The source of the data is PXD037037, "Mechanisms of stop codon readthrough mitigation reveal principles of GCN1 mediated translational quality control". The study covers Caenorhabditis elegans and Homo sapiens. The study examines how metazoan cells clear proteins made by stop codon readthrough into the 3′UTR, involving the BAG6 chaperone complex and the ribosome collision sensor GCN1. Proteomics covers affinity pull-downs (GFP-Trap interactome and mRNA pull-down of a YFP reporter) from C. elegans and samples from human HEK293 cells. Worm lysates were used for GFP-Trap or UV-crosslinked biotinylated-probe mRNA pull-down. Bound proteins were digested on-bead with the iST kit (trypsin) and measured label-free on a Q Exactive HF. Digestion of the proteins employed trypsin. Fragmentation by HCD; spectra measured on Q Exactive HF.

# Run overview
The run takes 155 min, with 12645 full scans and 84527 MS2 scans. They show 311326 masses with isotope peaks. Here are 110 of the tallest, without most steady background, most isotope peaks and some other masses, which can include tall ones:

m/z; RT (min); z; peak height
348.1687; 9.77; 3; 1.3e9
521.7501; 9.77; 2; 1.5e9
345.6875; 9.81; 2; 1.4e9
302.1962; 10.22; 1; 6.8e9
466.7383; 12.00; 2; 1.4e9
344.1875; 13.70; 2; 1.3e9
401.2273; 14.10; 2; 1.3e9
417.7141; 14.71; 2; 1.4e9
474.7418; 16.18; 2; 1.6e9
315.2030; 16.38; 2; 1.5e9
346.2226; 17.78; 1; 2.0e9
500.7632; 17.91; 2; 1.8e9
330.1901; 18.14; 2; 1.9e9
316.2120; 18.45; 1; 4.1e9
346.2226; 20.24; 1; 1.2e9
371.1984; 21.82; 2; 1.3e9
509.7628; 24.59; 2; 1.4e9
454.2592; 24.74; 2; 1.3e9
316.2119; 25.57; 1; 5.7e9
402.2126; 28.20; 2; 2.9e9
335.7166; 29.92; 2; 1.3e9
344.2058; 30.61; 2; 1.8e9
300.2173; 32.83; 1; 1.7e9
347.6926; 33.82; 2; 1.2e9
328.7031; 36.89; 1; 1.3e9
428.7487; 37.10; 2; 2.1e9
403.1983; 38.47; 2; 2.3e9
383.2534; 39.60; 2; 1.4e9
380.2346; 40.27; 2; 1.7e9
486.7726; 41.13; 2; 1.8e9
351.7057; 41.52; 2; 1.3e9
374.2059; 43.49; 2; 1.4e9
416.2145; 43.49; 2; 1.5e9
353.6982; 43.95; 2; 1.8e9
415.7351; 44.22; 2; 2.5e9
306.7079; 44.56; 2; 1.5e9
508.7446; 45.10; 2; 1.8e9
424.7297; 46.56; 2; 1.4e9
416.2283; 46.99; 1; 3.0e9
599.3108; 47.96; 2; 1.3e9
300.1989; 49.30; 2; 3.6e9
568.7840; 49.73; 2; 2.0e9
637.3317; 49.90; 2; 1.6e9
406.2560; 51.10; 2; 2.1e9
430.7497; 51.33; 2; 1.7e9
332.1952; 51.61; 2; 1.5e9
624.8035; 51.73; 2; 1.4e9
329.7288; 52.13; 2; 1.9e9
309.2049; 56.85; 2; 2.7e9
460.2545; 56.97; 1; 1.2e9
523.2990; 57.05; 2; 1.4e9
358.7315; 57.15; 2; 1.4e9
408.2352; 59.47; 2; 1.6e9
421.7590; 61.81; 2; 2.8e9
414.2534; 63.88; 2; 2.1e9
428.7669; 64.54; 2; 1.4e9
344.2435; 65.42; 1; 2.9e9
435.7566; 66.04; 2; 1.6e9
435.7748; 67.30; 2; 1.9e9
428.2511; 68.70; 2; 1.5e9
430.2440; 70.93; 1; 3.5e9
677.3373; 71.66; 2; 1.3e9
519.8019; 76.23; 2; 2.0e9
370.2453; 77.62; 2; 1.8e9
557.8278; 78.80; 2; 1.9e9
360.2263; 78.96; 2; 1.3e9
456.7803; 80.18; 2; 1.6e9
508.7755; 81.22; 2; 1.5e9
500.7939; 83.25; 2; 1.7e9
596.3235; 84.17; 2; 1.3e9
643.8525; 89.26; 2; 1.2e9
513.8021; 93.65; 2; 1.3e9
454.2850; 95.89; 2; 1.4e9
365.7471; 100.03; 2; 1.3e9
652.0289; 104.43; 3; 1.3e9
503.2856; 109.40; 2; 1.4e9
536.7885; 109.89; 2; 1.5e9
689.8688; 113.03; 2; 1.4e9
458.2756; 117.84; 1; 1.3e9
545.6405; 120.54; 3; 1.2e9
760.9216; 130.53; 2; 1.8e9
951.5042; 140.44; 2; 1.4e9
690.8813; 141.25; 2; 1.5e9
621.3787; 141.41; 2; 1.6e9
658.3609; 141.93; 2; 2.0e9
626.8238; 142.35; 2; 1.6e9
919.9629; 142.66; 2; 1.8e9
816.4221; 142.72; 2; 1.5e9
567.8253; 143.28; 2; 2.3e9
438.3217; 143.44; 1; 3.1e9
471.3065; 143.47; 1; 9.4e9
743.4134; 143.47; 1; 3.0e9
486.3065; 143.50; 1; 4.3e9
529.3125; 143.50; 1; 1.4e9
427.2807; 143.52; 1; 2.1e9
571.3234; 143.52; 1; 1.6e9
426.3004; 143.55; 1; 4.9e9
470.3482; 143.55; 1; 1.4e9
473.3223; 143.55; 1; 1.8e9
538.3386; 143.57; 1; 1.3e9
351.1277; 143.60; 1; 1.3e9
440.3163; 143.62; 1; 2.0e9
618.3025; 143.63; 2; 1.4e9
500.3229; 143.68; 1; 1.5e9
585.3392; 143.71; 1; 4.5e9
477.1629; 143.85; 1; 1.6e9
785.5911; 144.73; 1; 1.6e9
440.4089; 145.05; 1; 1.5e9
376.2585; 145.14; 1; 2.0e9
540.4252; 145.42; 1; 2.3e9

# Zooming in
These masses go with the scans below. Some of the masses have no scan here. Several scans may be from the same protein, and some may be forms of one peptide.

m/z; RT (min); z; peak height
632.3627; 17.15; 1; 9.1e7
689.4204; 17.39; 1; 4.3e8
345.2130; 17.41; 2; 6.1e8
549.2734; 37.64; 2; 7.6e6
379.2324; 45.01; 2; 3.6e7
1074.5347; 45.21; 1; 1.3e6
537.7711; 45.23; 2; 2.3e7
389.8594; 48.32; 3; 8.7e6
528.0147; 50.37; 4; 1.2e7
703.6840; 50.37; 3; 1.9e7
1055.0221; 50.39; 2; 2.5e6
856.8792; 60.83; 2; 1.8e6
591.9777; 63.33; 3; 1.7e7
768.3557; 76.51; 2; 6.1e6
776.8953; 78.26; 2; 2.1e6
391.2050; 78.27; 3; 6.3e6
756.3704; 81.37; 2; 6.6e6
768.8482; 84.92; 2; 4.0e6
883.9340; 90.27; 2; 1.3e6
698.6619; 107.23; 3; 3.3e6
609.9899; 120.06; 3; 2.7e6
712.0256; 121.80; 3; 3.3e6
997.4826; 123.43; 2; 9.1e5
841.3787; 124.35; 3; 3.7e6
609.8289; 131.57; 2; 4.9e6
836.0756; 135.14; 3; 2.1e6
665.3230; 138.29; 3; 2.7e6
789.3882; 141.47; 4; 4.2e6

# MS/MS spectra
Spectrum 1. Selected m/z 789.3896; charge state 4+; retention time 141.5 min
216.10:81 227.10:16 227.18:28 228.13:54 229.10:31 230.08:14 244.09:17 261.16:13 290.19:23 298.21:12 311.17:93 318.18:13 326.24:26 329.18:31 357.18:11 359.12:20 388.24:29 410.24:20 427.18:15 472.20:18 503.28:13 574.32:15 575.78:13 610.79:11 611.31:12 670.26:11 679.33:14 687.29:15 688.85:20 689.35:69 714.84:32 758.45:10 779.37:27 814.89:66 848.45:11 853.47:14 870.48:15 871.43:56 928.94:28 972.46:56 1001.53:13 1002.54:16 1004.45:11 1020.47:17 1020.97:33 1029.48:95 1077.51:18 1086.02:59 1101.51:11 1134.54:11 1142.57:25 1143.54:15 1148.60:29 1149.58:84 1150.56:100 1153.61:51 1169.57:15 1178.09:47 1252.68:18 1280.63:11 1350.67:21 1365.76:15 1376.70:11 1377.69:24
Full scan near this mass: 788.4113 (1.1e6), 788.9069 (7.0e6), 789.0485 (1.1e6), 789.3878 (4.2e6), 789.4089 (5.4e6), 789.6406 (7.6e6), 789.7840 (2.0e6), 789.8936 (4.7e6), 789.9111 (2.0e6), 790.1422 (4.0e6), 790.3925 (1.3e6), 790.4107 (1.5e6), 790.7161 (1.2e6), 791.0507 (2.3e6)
Proposed peptide: SQLDNEIALLNSDIAEAHTELSASEDRGR (prob. 99%)
Protein: Myosin-2 (myo-2, P12845)
Identified fragments: y19++ (1029.48) | b3-H2O+ (311.17) | b2+ (216.10) | y15++ (814.89) | y20++ (1086.02) | y18++ (972.46) | int(LN) (228.13) | y22++ (1178.09) | y19-NH3++ (1020.97) | y13++ (714.84) | b3+ (329.18) | y3+ (388.24) | y17++ (928.94) | int(LL) (227.18) | y14++ (779.37) | y21++ (1142.57) | int(DNE) (359.12) | int(LDNE) (472.20) | y20-NH3++ (1077.51) | int(NE) (244.09) | y19-H2O++ (1020.47) | b6+ (687.29) | b4-NH3+ (427.18) | y22-NH3++ (1169.57) | y12++ (679.33) | int(DN) (230.08) | int(IAL) (298.21) | int(QLD) (357.18) | y11++ (610.79)

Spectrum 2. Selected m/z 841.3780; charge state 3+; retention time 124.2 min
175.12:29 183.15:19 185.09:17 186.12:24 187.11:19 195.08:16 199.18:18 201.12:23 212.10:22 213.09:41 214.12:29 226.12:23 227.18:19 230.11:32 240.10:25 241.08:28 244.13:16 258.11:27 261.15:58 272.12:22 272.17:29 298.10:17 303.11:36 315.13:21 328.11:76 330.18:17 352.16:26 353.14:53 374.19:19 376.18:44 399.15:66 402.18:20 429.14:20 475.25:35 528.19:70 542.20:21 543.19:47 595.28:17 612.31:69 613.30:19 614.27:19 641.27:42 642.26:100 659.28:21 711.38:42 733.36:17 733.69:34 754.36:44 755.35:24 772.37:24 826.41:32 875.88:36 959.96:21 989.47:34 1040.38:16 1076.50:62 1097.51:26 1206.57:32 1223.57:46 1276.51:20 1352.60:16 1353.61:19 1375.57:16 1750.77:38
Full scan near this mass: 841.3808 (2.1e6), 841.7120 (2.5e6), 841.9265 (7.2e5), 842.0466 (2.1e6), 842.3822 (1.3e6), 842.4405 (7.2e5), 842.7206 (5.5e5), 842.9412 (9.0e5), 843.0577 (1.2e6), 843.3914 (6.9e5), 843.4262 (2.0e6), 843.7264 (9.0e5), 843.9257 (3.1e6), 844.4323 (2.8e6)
Proposed peptide: QEGMNVIPDDAEFSYDVHVDNK (prob. 99%)
Protein: Mitochondrial Ribosomal Protein, Large (mrpl-20, Q9NAG2)
Identified fragments: b6-NH3+ (642.26) | int(PDD) (328.11) | int(PDDAE) (528.19) | y5+ (612.31) | int(PDDA) (399.15) | y9+ (1076.50) | y2+ (261.15) | b5-NH3+ (543.19) | y10+ (1223.57) | b7-H2O+ (754.36) | y3+ (376.18) | y6+ (711.38) | b6-H2O+ (641.27) | int(PD) (213.09) | y15+ (1750.77) | y15++ (875.88) | int(GMN) (303.11) | y4+ (475.25) | y8+ (989.47) | y7+ (826.41) | a2+ (230.11) | int(NV) (214.12) | b2-NH3+ (241.08) | b2+ (258.11) | int(DVH) (352.16) | b2-H2O+ (240.10) | b7+ (772.37) | b7-NH3+ (755.35) | int(NV-CO) (186.12) | b5-H2O+ (542.20) | b6+ (659.28) | b3+ (315.13) | int(GMNV) (402.18) | b4-NH3+ (429.14) | y11+ isotope (1353.61) | int(PD-CO) (185.09) | b3-NH3+ (298.10) | y5-NH3+ (595.28) | y11+ (1352.60) | y2-NH3+ (244.13)

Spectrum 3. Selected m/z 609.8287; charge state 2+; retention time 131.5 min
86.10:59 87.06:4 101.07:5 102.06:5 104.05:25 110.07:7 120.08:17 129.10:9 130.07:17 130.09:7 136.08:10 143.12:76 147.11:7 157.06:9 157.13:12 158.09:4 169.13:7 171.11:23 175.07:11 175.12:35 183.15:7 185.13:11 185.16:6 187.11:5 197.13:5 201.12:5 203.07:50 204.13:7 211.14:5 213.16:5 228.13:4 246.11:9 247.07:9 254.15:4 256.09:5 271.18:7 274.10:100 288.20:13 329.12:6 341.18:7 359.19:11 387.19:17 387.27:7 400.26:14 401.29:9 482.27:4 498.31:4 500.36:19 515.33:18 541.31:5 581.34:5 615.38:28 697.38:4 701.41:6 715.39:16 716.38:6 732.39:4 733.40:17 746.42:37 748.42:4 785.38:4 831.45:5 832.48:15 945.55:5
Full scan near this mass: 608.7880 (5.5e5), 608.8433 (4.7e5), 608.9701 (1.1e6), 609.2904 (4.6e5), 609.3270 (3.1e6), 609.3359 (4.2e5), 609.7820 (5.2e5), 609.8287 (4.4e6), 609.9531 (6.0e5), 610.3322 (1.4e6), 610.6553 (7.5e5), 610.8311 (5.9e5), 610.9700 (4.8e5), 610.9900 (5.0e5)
Proposed peptide: SDALVW[Dioxidation]QVIR (prob. 90%)
Protein: Large ribosomal subunit protein eL28 (rpl-28, Q21930)
Identified fragments: b3+ (274.10) | L/I immonium (86.10) | b2+ (203.07) | y1+ (175.12) | y4+ (515.33) | y5+ (733.40) | b4+ (387.19) | y2+ (288.20) | int(AL-CO) (157.13) | a4+ (359.19) | a2+ (175.07) | int(AL) (185.13) | a3+ (246.11) | y2-NH3+ (271.18) | y3+ (387.27) | int(LV-CO) (185.16) | Q immonium (101.07) | y7+ (945.55) | b3-H2O+ (256.09) | int(LV) (213.16) | y1-NH3+ (158.09) | int(QV) (228.13) | y4-NH3+ (498.31)

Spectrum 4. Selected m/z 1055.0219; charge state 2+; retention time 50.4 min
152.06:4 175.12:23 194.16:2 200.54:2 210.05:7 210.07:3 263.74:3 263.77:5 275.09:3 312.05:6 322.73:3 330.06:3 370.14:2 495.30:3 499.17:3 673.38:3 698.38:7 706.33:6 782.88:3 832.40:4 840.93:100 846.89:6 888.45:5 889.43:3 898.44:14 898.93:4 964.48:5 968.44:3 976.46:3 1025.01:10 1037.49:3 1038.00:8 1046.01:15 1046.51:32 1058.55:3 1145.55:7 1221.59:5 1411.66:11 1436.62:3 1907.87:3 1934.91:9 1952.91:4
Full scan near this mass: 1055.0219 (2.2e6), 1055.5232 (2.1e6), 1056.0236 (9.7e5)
Proposed peptide: LAEDLRHEQEQSQQLER (prob. 99%)
Protein: Myosin-2 (myo-2, P12845)
Identified fragments: y13++ (840.93) | parent-NH3++ (1046.51) | y1+ (175.12) | parent-H2O++ (1046.01) | y14++ (898.44) | y11+ (1411.66) | b16+ (1934.91) | b6+ (698.38) | y9+ (1145.55) | b14++ (846.89) | y11++ (706.33) | b10+ (1221.59) | b8+ (964.48) | y7+ (888.45) | y13-NH3++ (832.40) | b13++ (782.88) | y5+ (673.38) | y15-NH3+ (1907.87) | y14-H2O++ (889.43)

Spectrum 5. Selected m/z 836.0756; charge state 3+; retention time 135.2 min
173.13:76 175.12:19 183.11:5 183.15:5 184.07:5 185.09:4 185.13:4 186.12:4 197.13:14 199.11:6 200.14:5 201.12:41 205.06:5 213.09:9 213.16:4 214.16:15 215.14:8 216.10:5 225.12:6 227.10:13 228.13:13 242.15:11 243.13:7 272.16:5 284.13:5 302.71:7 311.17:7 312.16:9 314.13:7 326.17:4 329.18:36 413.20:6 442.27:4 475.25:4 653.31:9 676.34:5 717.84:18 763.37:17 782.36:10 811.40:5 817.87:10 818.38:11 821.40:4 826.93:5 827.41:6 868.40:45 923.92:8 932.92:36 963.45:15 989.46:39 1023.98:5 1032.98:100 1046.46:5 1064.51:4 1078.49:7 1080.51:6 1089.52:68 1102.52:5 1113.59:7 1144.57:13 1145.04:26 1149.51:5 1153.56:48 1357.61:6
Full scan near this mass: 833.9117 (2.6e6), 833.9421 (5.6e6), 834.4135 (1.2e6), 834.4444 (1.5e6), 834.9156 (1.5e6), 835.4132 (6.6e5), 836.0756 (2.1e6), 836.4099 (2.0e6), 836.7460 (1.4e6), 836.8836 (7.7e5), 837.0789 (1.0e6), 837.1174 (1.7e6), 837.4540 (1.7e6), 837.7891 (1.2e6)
Proposed peptide: TVQLSLETAEERADSAEQ[Deamidated]C[Carbamidomethyl]LVR (prob. 95%)
Protein: Myosin-2 (myo-2, P12845)
Identified fragments: y18++ (1032.98) | a2+ (173.13) | y19++ (1089.52) | y20++ (1153.56) | y15++ (868.40) | b2+ (201.12) | y17++ (989.46) | b3+ (329.18) | y16++ (932.92) | y20-NH3++ (1145.04) | y1+ (175.12) | y12++ (717.84) | b14-H2O++ (763.37) | int(QL-CO) (214.16) | y8+ (963.45) | y20-H2O++ (1144.57) | int(VQ) (228.13) | int(QL) (242.15) | y13++ (782.36) | y14++ (817.87) | b3-NH3+ (312.16) | y11++ (653.31) | int(LE-CO) (215.14) | y16-H2O++ (923.92) | y9+ (1078.49) | b3-H2O+ (311.17) | int(LE) (243.13) | int(LE-H2O) (225.12) | y19-H2O++ (1080.51) | y18-H2O++ (1023.98) | y10+ (1149.51) | y5+ (676.34) | int(VQ-CO) (200.14) | b2-H2O+ (183.11) | b4+ (442.27) | int(LV) (213.16)

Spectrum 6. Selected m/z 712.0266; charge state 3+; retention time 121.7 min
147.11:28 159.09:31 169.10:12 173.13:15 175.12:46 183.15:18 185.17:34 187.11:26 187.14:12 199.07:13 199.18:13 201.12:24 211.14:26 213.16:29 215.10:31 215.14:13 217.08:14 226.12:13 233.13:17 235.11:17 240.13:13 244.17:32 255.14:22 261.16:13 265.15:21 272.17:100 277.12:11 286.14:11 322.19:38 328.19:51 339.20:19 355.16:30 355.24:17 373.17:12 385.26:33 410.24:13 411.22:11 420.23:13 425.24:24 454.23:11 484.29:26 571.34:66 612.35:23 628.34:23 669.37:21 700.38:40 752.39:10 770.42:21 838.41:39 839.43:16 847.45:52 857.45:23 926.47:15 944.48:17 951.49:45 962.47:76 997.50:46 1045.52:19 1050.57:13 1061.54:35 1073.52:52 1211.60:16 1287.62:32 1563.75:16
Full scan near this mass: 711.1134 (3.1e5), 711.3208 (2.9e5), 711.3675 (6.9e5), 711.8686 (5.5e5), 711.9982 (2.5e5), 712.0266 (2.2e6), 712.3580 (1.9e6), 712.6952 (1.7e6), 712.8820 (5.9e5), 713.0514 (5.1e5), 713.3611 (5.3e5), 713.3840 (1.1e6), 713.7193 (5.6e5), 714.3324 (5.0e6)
Proposed peptide: RVVEQGTSSEVDFEWIPR (prob. 99%)
Protein: Translocon-associated protein subunit alpha (trap-1, Q95XT5)
Identified fragments: y2+ (272.17) | y7+ (962.47) | y4+ (571.34) | y6+ (847.45) | b10+ (1073.52) | int(VVE) (328.19) | y1+ (175.12) | y5+ (700.38) | y8+ (1061.54) | y3+ (385.26) | b12+ (1287.62) | int(VD) (215.10) | W immonium (159.09) | b4+ (484.29) | int(VD-CO) (187.11) | int(IP) (211.14) | b8+ (857.45) | b5+ (612.35) | y2-NH3+ (255.14) | b6+ (669.37) | b7+ (770.42) | a10+ (1045.52) | int(IP-CO) (183.15) | b3+ (355.24) | b9+ (944.48) | b9-H2O+ (926.47) | int(SE) (217.08) | b8-H2O++ (420.23) | int(SE-H2O) (199.07) | int(FE) (277.12)

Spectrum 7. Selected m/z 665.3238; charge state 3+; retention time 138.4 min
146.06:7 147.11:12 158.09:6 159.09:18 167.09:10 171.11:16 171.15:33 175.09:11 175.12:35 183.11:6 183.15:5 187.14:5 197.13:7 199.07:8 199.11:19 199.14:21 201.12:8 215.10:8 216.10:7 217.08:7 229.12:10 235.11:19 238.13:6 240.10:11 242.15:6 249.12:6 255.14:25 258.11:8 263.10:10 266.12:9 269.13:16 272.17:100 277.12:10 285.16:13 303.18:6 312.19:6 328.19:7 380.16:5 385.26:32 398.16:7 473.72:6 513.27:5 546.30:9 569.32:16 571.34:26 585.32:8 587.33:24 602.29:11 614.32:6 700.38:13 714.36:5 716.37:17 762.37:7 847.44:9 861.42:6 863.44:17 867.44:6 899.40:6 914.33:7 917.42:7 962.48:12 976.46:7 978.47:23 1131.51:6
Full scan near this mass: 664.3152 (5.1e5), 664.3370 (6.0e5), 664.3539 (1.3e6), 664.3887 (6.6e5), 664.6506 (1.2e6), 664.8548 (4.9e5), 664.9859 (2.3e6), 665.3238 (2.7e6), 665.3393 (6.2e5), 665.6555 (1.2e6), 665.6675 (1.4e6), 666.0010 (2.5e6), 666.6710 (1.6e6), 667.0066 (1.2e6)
Compared with scan 6, the neutral mass is about 140.11 Da lighter. Shared peaks include scan 6's y1+, y2+ and y3+.
Proposed peptide: VVEQGTSSEVDFEW[Oxidation]IPR (prob. 70%) or something else (prob. 30%)
Protein: Translocon-associated protein subunit alpha (trap-1, Q95XT5), if the peptide is right
Identified fragments: y2+ (272.17) | y1+ (175.12) | a2+ (171.15) | y3+ (385.26) | y2-NH3+ (255.14) | y4+ (587.33) | y7+ (978.47) | b2+ (199.14) | int(DF-CO) (235.11) | W immonium (159.09) | y5+ (716.37) | y6+ (863.44) | y4-H2O+ (569.32) | int(EQ-H2O) (240.10) | int(FE) (277.12) | int(DF) (263.10) | int(VE) (229.12) | int(SE-H2O) (199.07) | int(VD) (215.10) | int(EQ) (258.11) | int(VE-CO) (201.12) | b3+ (328.19) | b9+ (917.42) | int(SE) (217.08) | b9-H2O+ (899.40) | int(FE-CO) (249.12) | b6+ (614.32) | y1-NH3+ (158.09) | b11+ (1131.51) | b5+ (513.27)

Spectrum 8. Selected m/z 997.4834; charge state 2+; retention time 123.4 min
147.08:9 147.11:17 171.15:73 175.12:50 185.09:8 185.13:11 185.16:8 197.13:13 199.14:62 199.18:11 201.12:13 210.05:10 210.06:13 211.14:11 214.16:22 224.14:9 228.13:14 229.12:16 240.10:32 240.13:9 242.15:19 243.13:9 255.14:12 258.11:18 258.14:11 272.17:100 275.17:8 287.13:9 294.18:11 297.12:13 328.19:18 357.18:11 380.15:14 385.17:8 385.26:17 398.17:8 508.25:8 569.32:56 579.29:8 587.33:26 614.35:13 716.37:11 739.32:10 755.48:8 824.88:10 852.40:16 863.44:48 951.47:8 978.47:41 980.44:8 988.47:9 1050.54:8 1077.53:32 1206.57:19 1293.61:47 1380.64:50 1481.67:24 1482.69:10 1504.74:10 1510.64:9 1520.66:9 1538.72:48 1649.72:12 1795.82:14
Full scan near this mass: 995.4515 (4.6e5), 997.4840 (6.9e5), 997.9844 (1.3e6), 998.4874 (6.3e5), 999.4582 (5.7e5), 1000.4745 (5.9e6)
Relative to scan 6, this peptide measures about 140.11 Da lighter. Shared peaks include scan 6's y1+, y2+ and y3+.
Proposed peptide: VVEQGTSSEVDFEW[Oxidation]IPR (prob. 90%)
Protein: Translocon-associated protein subunit alpha (trap-1, Q95XT5)
Identified fragments: y2+ (272.17) | a2+ (171.15) | b2+ (199.14) | y4-H2O+ (569.32) | y1+ (175.12) | y11+ (1380.64) | y13+ (1538.72) | y6+ (863.44) | y10+ (1293.61) | y7+ (978.47) | y8+ (1077.53) | int(EQ-H2O) (240.10) | y4+ (587.33) | y12+ (1481.67) | y9+ (1206.57) | int(EQ) (258.11) | b3+ (328.19) | y3+ (385.26) | int(VE) (229.12) | y15+ (1795.82) | int(VE-CO) (201.12) | y14-NH3+ (1649.72) | y2-NH3+ (255.14) | int(IP) (211.14) | int(VEQ) (357.18) | y5+ (716.37) | y14-H2O++ (824.88) | parent-H2O++ (988.47) | int(QGT) (287.13)

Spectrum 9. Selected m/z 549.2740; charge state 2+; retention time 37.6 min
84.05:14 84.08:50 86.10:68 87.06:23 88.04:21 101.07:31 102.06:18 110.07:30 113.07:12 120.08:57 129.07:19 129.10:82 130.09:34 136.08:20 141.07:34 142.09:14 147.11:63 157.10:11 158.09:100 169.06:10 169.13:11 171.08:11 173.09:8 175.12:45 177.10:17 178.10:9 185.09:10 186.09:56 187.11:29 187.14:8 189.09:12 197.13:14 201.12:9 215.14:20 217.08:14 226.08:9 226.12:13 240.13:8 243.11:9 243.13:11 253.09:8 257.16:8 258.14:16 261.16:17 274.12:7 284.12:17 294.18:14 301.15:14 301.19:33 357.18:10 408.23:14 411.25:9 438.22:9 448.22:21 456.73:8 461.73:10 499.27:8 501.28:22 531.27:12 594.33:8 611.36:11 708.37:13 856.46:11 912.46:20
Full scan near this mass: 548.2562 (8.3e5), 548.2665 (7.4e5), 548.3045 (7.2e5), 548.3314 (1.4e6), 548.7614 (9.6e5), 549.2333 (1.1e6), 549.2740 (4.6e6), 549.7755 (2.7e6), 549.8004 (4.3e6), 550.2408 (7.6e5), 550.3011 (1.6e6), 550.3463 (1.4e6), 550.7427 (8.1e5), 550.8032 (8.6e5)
Proposed peptide: NAGFNK[Carboxymethyl]FNK (prob. 75%) or something else (prob. 25%)
Protein: Large ribosomal subunit protein eL28 (rpl-28, Q21930), if the peptide is right
Identified fragments: a2+ (158.09) | y1-H2O+ (129.10) | y1+ (147.11) | F immonium (120.08) | b2+ (186.09) | K-NH3 immonium (84.08) | y1-NH3+ (130.09) | a1+ (87.06) | y7-NH3++ (448.22) | y7+ (912.46) | y2+ (261.16) | y3+ (408.23) | y5+ (708.37) | b2-NH3+ (169.06) | b3-NH3+ (226.08) | b3+ (243.11) | y7++ (456.73) | y4+ (594.33)

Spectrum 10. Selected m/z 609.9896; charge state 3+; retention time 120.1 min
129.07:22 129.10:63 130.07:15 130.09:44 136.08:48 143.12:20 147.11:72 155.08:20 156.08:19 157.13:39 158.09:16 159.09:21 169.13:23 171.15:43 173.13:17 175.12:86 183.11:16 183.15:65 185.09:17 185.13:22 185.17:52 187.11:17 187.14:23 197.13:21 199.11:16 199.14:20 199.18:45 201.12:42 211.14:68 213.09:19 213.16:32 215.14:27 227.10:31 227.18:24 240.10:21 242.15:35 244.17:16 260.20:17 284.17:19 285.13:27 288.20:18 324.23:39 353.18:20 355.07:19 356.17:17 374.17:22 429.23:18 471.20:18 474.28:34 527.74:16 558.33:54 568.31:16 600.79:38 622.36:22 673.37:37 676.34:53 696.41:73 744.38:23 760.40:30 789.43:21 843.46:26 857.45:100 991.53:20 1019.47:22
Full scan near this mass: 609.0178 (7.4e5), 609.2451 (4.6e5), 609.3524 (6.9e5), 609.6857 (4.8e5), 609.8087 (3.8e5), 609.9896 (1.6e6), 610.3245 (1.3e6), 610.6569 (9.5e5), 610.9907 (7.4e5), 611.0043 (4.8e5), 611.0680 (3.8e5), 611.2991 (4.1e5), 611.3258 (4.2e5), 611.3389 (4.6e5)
Proposed peptide: AGLAFHFVQPSDANVVR (prob. 99%)
Protein: Translocon-associated protein subunit alpha (trap-1, Q95XT5)
Identified fragments: y8+ (857.45) | y1+ (175.12) | y5+ (558.33) | y12-NH3++ (676.34) | y6+ (673.37) | b3+ (242.15) | y7+ (760.40) | b8+ (843.46) | b7+ (744.38) | b2+ (129.07) | y8++ (429.23) | int(AFH) (356.17) | y1-NH3+ (158.09)

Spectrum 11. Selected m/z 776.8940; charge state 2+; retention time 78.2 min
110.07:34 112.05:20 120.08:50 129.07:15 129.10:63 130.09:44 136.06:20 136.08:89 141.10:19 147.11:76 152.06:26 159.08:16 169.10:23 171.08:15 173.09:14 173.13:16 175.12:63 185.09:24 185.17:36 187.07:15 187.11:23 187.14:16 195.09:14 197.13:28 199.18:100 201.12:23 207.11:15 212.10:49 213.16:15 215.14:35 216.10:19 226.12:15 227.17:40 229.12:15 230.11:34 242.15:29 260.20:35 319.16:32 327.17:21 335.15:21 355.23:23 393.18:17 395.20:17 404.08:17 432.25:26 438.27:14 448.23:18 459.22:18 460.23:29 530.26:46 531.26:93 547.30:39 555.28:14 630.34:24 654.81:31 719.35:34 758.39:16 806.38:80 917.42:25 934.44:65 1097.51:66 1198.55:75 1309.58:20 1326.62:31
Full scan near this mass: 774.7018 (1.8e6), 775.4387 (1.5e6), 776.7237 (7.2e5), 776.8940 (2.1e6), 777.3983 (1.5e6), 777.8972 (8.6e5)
Proposed peptide: LIQTYQSGDVIC[Carbamidomethyl]R (prob. 99%)
Protein: Fatty acid-binding protein homolog 7 (lbp-7, O02323)
Identified fragments: a2+ (199.18) | Y immonium (136.08) | y7+ (806.38) | y10+ (1198.55) | y9+ (1097.51) | y8+ (934.44) | y1+ (175.12) | b2+ (227.17) | y4+ (547.30) | y6+ (719.35) | y11+ (1326.62) | y11-H2O++ (654.81) | y8-NH3+ (917.42) | b3+ (355.23) | y2+ (335.15) | y11-NH3+ (1309.58) | y3+ (448.23) | int(QTY) (393.18) | b4-H2O+ (438.27)

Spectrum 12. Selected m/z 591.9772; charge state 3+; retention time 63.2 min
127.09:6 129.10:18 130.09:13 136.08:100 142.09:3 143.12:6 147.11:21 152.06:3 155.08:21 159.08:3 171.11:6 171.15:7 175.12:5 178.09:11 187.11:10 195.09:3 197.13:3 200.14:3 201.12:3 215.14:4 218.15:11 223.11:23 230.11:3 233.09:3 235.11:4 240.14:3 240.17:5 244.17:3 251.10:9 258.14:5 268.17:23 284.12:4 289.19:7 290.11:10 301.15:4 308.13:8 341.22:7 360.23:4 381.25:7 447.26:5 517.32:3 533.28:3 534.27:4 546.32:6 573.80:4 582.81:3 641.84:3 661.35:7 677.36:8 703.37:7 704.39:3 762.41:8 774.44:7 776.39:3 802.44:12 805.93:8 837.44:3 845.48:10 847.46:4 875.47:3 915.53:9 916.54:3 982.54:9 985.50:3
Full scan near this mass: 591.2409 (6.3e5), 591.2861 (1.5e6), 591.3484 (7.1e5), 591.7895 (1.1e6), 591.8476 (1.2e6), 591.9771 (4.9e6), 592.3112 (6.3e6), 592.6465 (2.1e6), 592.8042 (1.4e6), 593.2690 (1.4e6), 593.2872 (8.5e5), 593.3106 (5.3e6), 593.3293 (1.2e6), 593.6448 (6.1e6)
Proposed peptide: YSGLANK[Carboxymethyl]HAIDVSAAAK (prob. 75%) or something else (prob. 25%)
Protein: Large ribosomal subunit protein eL28 (rpl-28, Q21930), if the peptide is right
Identified fragments: Y immonium (136.08) | a2+ (223.11) | y1+ (147.11) | y1-H2O+ (129.10) | y1-NH3+ (130.09) | y2+ (218.15) | int(VS) (187.11) | y9+ (845.48) | b3-H2O+ (290.11) | y10+ (982.54) | b2+ (251.10) | y13++ (677.36) | y16++ (805.93) | b3+ (308.13) | y15++ (762.41) | y7+ (661.35) | y3+ (289.19) | y8+ (774.44) | y6+ (546.32) | int(GL-CO) (143.12) | int(GL) (171.11) | int(SGL) (258.14) | y5+ (447.26) | int(NK[Carboxymethyl]) (301.15) | y4+ (360.23) | y2-NH3+ (201.12) | b2-H2O+ (233.09) | y12++ (641.84) | int(SA) (159.08) | y2-H2O+ (200.14) | int(SAA) (230.11) | int(SGL-H2O) (240.14)

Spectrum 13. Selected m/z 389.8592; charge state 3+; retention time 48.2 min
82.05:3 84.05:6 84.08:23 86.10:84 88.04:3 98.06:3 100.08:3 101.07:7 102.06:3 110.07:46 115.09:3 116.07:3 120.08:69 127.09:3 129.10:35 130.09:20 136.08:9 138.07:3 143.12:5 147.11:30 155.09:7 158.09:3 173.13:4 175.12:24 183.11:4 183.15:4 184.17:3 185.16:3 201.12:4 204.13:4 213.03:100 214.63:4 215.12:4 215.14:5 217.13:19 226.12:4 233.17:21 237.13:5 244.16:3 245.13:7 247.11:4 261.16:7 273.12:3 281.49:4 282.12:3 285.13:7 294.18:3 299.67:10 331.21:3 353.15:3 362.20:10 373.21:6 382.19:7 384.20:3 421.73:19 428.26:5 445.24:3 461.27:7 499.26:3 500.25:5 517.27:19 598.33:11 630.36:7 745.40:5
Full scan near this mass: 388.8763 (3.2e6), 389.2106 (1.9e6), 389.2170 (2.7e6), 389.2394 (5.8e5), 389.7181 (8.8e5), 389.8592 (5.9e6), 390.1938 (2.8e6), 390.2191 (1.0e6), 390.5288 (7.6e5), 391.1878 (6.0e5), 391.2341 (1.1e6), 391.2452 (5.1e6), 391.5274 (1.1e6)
Proposed peptide: unknown

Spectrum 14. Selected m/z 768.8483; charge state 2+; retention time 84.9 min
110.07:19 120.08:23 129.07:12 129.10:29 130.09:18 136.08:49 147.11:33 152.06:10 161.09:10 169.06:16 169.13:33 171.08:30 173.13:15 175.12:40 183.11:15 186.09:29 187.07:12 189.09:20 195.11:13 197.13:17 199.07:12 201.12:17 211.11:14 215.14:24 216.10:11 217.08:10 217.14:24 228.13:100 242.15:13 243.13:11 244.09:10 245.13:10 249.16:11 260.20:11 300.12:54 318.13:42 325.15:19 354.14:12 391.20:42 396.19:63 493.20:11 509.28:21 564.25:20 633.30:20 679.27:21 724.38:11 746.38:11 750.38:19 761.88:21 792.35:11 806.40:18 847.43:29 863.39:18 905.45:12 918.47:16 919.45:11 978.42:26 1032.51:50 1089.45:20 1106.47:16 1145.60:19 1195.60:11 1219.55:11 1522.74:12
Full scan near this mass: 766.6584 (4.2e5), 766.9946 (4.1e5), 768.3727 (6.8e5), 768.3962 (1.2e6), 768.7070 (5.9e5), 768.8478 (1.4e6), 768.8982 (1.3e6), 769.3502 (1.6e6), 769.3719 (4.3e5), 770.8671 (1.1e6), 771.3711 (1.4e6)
Proposed peptide: TSEIQDALDAC[Carbamidomethyl]N[Deamidated]AK (prob. 95%)
Protein: Myosin-2 (myo-2, P12845)
Identified fragments: b3-H2O+ (300.12) | b3+ (318.13) | y1+ (147.11) | b2-H2O+ (171.08) | y1-H2O+ (129.10) | y9+ (978.42) | y6+ (679.27) | b2+ (189.09) | y5+ (564.25) | y10-NH3+ (1089.45) | y8+ (863.39) | y1-NH3+ (130.09) | y2-NH3+ (201.12) | y10+ (1106.47) | y7+ (792.35) | y11+ (1219.55) | y4+ (493.20) | a2+ (161.09)

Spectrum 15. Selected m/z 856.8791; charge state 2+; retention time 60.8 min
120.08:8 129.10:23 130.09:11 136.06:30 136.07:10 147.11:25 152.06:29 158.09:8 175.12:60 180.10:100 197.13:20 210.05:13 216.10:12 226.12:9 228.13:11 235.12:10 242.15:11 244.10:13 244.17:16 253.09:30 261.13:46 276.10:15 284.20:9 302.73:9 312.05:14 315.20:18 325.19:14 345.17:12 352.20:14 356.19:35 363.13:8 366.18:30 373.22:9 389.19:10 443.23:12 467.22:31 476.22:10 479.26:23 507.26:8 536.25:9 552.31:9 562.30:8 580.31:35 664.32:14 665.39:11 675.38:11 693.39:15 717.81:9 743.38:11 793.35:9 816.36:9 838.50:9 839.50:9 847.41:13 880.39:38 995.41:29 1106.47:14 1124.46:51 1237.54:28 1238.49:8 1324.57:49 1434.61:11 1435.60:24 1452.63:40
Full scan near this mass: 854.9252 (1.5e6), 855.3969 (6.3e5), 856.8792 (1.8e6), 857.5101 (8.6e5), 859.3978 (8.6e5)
Proposed peptide: LM[Oxidation]QSLEDSEQTMER (prob. 99%)
Protein: Myosin-2 (myo-2, P12845)
Identified fragments: y1+ (175.12) | y9+ (1124.46) | y11+ (1324.57) | b2+ (261.13) | y12+ (1452.63) | y7+ (880.39) | y8+ (995.41) | y10+ (1237.54) | y12-NH3+ (1435.60) | b2-CH4SO+ (197.13) | y5+ (664.32) | b3-CH4SO+ (325.19) | y12-H2O+ (1434.61) | b3+ (389.19) | b4+ (476.22) | y12-H2O++ (717.81) | y4+ (536.25) | y6+ (793.35) | int(M[Oxidation]QS) (363.13) | y1-NH3+ (158.09)

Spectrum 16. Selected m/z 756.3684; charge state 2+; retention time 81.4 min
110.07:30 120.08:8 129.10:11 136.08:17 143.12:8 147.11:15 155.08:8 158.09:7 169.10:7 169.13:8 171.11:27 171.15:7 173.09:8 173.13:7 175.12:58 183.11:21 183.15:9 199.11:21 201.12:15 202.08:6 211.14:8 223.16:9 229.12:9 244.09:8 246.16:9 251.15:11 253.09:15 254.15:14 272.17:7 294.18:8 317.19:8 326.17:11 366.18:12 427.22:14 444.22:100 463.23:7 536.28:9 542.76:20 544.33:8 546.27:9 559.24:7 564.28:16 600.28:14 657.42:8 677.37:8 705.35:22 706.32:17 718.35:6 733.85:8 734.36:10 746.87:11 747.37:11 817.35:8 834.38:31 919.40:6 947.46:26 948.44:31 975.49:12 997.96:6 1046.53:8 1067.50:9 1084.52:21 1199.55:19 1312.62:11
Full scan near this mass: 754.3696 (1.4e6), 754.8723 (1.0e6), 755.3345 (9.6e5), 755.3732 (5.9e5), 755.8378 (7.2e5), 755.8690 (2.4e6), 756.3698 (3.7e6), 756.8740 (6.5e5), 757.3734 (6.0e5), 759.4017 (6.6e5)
Proposed peptide: TPIDHIQFDGPDR with an M+1 precursor (prob. 99%)
Protein: Innexin (inx-22, Q9N3R5)
Identified fragments: y4+ (444.22) | y1+ (175.12) | y7+ (834.38) | H immonium (110.07) | a2+ (171.11) | y8+ (947.46) | y12++ (705.35) | b2+ (199.11) | y9+ (1084.52) | y9++ (542.76) | y10+ (1199.55) | y6+ (706.32) | b5+ (564.28) | int(ID-CO) (201.12) | int(DH) (253.09) | y10++ (600.28) | b4+ (427.22) | int(IDH) (366.18) | parent-H2O++ isotope (747.37) | parent-H2O++ (746.87) | int(HI) (251.15) | int(PID) (326.17) | y11+ (1312.62) | int(HI-CO) (223.16) | b5-H2O+ (546.27) | int(PI-CO) (183.15) | a5+ (536.28) | int(ID) (229.12) | b3-H2O+ (294.18) | F immonium (120.08) | b6+ (677.37) | y7-NH3+ (817.35) | int(PI) (211.14) | int(GP) (155.08) | y5+ (559.24) | y1-NH3+ (158.09) | int(PIDH) (463.23)

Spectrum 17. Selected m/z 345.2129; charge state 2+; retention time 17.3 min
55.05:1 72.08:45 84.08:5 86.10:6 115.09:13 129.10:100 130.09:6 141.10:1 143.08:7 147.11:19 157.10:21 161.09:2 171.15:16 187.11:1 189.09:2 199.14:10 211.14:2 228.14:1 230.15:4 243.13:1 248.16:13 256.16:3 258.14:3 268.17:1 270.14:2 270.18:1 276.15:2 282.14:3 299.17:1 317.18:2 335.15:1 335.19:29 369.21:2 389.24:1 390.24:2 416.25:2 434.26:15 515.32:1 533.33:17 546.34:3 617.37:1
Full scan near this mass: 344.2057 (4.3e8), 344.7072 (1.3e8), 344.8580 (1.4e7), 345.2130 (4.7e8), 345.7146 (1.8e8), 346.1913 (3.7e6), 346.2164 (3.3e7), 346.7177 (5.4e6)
Proposed peptide: GVVVSTK (prob. 98%)
Protein: Large ribosomal subunit protein eL28 (rpl-28, Q21930)
Identified fragments: a2+ (129.10) | V immonium (72.08) | y3+ (335.19) | b2+ (157.10) | y1+ (147.11) | y5+ (533.33) | int(VV-CO) (171.15) | y4+ (434.26) | y2+ (248.16) | int(VV) (199.14) | y1-NH3+ (130.09) | K-NH3 immonium (84.08) | y2-H2O+ (230.15) | b3+ (256.16) | y3-H2O+ (317.18) | y4-H2O+ (416.25) | int(ST) (189.09) | int(ST-CO) (161.09) | int(VS) (187.11) | y5-H2O+ (515.32)

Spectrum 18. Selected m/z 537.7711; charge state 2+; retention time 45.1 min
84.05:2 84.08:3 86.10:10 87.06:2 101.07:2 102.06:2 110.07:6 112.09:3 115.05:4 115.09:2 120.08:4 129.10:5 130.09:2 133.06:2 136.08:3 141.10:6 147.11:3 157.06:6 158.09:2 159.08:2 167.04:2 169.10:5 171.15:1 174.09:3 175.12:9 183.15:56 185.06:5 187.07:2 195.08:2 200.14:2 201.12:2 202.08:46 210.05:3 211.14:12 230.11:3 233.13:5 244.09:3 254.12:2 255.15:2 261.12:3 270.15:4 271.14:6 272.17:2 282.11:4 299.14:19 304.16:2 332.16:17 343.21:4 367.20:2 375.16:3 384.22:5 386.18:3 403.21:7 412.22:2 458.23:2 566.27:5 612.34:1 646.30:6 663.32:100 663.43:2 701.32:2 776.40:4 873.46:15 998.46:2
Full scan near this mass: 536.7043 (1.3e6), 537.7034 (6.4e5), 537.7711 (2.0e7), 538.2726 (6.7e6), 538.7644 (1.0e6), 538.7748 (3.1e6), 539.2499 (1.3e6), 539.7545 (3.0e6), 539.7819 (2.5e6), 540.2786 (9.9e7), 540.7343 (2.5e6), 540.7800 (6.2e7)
Proposed peptide: SNPIPYNGGR (prob. 99%)
Protein: Protein disulfide-isomerase (pdi-3, G5ED07)
Identified fragments: y6+ (663.32) | int(PI-CO) (183.15) | b2+ (202.08) | b3+ (299.14) | y6++ (332.16) | y8+ (873.46) | int(PI) (211.14) | L/I immonium (86.10) | y1+ (175.12) | y4+ (403.21) | y6-NH3+ (646.30) | a3+ (271.14) | int(PY-CO) (233.13) | b2-NH3+ (185.06) | y5+ (566.27) | a4+ (384.22) | int(GG) (115.05) | y7+ (776.40) | b3-NH3+ (282.11) | y4-NH3+ (386.18) | Y immonium (136.08) | a2+ (174.09) | R-NH3 immonium (112.09) | int(PY) (261.12) | int(PYN) (375.16) | y1-NH3+ (158.09) | N immonium (87.06) | b4+ (412.22)

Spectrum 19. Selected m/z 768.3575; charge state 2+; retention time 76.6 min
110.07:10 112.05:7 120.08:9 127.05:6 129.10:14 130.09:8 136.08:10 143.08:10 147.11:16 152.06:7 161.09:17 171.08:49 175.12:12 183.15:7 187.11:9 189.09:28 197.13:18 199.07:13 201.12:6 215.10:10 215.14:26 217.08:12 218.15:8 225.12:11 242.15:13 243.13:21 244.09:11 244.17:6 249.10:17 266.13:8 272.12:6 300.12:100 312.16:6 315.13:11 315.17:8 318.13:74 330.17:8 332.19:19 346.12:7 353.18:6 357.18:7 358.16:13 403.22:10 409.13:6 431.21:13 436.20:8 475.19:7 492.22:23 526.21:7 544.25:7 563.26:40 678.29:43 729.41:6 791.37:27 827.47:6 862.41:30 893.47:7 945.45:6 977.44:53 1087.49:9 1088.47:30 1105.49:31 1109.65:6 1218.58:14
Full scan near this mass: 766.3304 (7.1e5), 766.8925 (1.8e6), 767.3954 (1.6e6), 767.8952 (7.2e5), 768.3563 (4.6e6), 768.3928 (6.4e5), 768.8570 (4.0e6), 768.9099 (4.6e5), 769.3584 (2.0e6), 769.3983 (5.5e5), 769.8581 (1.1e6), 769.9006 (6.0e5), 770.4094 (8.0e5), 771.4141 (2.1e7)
Against scan 14, the neutral mass is about 0.98 Da lighter. The peaks in common include that scan's b2+, b3+ and y1+. Moved by the same mass: that scan's y4+ to 492.22, y5+ to 563.26, y6+ to 678.29, y7+ to 791.37, y8+ to 862.41.
Proposed peptide: TSEIQDALDAC[Carbamidomethyl]NAK (prob. 99%)
Protein: Myosin-2 (myo-2, P12845)
Identified fragments: b3-H2O+ (300.12) | b3+ (318.13) | y9+ (977.44) | b2-H2O+ (171.08) | y6+ (678.29) | y5+ (563.26) | y10+ (1105.49) | y10-NH3+ (1088.47) | y8+ (862.41) | b2+ (189.09) | y7+ (791.37) | int(EI-CO) (215.14) | y4+ (492.22) | int(EI) (243.13) | y3+ (332.19) | a2+ (161.09) | y1+ (147.11) | y1-H2O+ (129.10) | y11+ (1218.58) | int(SE-H2O) (199.07) | int(IQ) (242.15) | b4+ (431.21) | int(SE) (217.08) | int(EI-H2O) (225.12) | int(QD) (244.09) | int(QDA) (315.13) | a4+ (403.22) | y10-H2O+ (1087.49) | y1-NH3+ (130.09) | y2+ (218.15) | y3-NH3+ (315.17) | int(IQD) (357.18) | y4-NH3+ (475.19) | int(AC[Carbamidomethyl]N) (346.12) | y10-H2O++ (544.25) | y2-NH3+ (201.12)

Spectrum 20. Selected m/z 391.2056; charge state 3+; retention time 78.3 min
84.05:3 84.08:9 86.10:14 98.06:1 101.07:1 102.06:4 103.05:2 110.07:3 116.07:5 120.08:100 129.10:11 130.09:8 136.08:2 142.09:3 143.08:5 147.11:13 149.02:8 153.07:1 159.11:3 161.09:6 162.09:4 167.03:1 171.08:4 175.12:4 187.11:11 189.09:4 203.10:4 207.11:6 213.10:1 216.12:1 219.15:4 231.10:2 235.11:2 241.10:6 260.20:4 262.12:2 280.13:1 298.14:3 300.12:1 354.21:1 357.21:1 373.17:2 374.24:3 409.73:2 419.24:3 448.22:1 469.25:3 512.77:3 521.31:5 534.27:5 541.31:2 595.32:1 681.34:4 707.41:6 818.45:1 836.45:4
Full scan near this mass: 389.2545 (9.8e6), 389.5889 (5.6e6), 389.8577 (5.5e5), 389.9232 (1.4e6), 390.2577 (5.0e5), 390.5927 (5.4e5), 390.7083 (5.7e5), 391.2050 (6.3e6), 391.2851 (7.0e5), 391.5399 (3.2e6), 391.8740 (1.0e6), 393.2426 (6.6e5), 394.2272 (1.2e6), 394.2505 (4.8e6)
Proposed peptide: FSTEK[Carboxymethyl]FNLK (prob. 75%) or something else (prob. 25%)
Protein: Large ribosomal subunit protein eL28 (rpl-28, Q21930), if the peptide is right
Identified fragments: F immonium (120.08) | L/I immonium (86.10) | y1+ (147.11) | y1-H2O+ (129.10) | K-NH3 immonium (84.08) | y1-NH3+ (130.09) | a2+ (207.11) | int(ST-CO) (161.09) | y5+ (707.41) | y4+ (521.31) | E immonium (102.06) | y2+ (260.20) | int(TE-CO) (203.10) | int(ST) (189.09) | y6+ (836.45) | int(ST-H2O) (171.08) | y3+ (374.24) | E-H2O immonium (84.05) | y7++ (469.25) | y8++ (512.77) | int(FN) (262.12) | y6-H2O++ (409.73) | b2+ (235.11) | int(TE) (231.10) | y5++ (354.21) | y6-H2O+ (818.45) | y3-NH3+ (357.21)

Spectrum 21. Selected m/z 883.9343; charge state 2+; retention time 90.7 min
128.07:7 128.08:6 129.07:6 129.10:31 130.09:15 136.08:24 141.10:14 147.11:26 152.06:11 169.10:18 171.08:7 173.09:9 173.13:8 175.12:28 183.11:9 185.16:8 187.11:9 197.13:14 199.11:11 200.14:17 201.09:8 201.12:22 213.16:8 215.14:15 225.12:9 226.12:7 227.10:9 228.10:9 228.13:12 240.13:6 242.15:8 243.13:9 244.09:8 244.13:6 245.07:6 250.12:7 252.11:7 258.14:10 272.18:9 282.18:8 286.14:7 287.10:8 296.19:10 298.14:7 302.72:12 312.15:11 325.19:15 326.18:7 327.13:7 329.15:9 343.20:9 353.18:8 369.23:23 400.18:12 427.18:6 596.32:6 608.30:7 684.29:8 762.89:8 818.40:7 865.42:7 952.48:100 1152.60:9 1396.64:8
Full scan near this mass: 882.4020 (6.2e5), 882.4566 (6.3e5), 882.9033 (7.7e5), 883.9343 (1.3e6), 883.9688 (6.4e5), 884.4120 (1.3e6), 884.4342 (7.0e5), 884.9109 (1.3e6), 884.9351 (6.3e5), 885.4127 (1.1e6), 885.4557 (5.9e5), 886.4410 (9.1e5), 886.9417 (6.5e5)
Proposed peptide: unidentified

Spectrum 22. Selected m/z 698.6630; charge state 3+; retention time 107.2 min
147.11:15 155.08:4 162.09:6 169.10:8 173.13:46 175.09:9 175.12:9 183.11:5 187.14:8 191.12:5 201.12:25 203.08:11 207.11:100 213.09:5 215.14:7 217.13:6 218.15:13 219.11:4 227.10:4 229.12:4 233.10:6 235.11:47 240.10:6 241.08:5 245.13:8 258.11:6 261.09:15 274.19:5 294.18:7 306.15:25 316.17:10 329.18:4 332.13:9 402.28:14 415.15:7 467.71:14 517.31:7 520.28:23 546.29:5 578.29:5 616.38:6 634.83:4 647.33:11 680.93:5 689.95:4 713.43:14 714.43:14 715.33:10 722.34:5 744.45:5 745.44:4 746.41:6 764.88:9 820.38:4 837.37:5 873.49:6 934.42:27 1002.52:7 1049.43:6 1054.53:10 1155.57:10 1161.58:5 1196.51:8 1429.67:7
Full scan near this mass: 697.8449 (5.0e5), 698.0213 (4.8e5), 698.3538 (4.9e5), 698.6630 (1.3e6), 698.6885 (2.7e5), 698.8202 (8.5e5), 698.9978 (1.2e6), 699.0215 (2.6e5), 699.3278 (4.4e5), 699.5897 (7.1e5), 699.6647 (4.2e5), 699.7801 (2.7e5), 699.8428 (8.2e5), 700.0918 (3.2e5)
Proposed peptide: not identified

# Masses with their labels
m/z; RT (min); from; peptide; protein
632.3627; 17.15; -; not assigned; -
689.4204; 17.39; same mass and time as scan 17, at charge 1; GVVVSTK; rpl-28
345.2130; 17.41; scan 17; GVVVSTK; rpl-28
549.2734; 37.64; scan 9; NAGFNK[Carboxymethyl]FNK (uncertain); rpl-28, if the peptide is right
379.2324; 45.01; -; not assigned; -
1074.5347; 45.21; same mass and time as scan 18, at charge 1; SNPIPYNGGR; pdi-3
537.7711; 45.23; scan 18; SNPIPYNGGR; pdi-3
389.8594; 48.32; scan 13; not assigned; -
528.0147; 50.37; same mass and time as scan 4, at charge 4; LAEDLRHEQEQSQQLER; myo-2
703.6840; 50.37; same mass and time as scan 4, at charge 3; LAEDLRHEQEQSQQLER; myo-2
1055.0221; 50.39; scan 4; LAEDLRHEQEQSQQLER; myo-2
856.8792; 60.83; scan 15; LM[Oxidation]QSLEDSEQTMER; myo-2
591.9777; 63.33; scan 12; YSGLANK[Carboxymethyl]HAIDVSAAAK (uncertain); rpl-28, if the peptide is right
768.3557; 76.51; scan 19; TSEIQDALDAC[Carbamidomethyl]NAK; myo-2
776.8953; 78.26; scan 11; LIQTYQSGDVIC[Carbamidomethyl]R; lbp-7
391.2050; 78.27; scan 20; FSTEK[Carboxymethyl]FNLK (uncertain); rpl-28, if the peptide is right
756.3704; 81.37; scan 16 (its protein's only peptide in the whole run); TPIDHIQFDGPDR with an M+1 precursor; inx-22 (rests on one peptide)
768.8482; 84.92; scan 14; TSEIQDALDAC[Carbamidomethyl]N[Deamidated]AK; myo-2
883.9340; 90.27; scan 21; not assigned; -
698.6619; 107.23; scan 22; not assigned; -
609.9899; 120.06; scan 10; AGLAFHFVQPSDANVVR; trap-1
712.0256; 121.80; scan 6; RVVEQGTSSEVDFEWIPR; trap-1
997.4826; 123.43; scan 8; VVEQGTSSEVDFEW[Oxidation]IPR; trap-1
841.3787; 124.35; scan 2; QEGMNVIPDDAEFSYDVHVDNK; mrpl-20
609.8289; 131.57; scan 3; SDALVW[Dioxidation]QVIR; rpl-28
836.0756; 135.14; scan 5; TVQLSLETAEERADSAEQ[Deamidated]C[Carbamidomethyl]LVR; myo-2
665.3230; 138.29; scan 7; VVEQGTSSEVDFEW[Oxidation]IPR (uncertain); trap-1, if the peptide is right
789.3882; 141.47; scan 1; SQLDNEIALLNSDIAEAHTELSASEDRGR; myo-2

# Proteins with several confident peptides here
- Scans 1, 4, 5, 14, 15 and 19: 5 peptides of Myosin-2 (myo-2, P12845). These scans cover residues 1043-1056, 1413-1426, 1744-1772, 1781-1797 and 1914-1935 of its 1947 residues.
- Scans 3 and 17: 2 peptides of Large ribosomal subunit protein eL28 (rpl-28, Q21930). These scans cover residues 2-11 and 59-65 of its 126 residues. Scans 9, 12 and 20 may belong here too.
- Scans 6, 8 and 10: 3 peptides of Translocon-associated protein subunit alpha (trap-1, Q95XT5). These scans cover residues 49-65 and 214-231 of its 257 residues. Scan 7 may belong here too.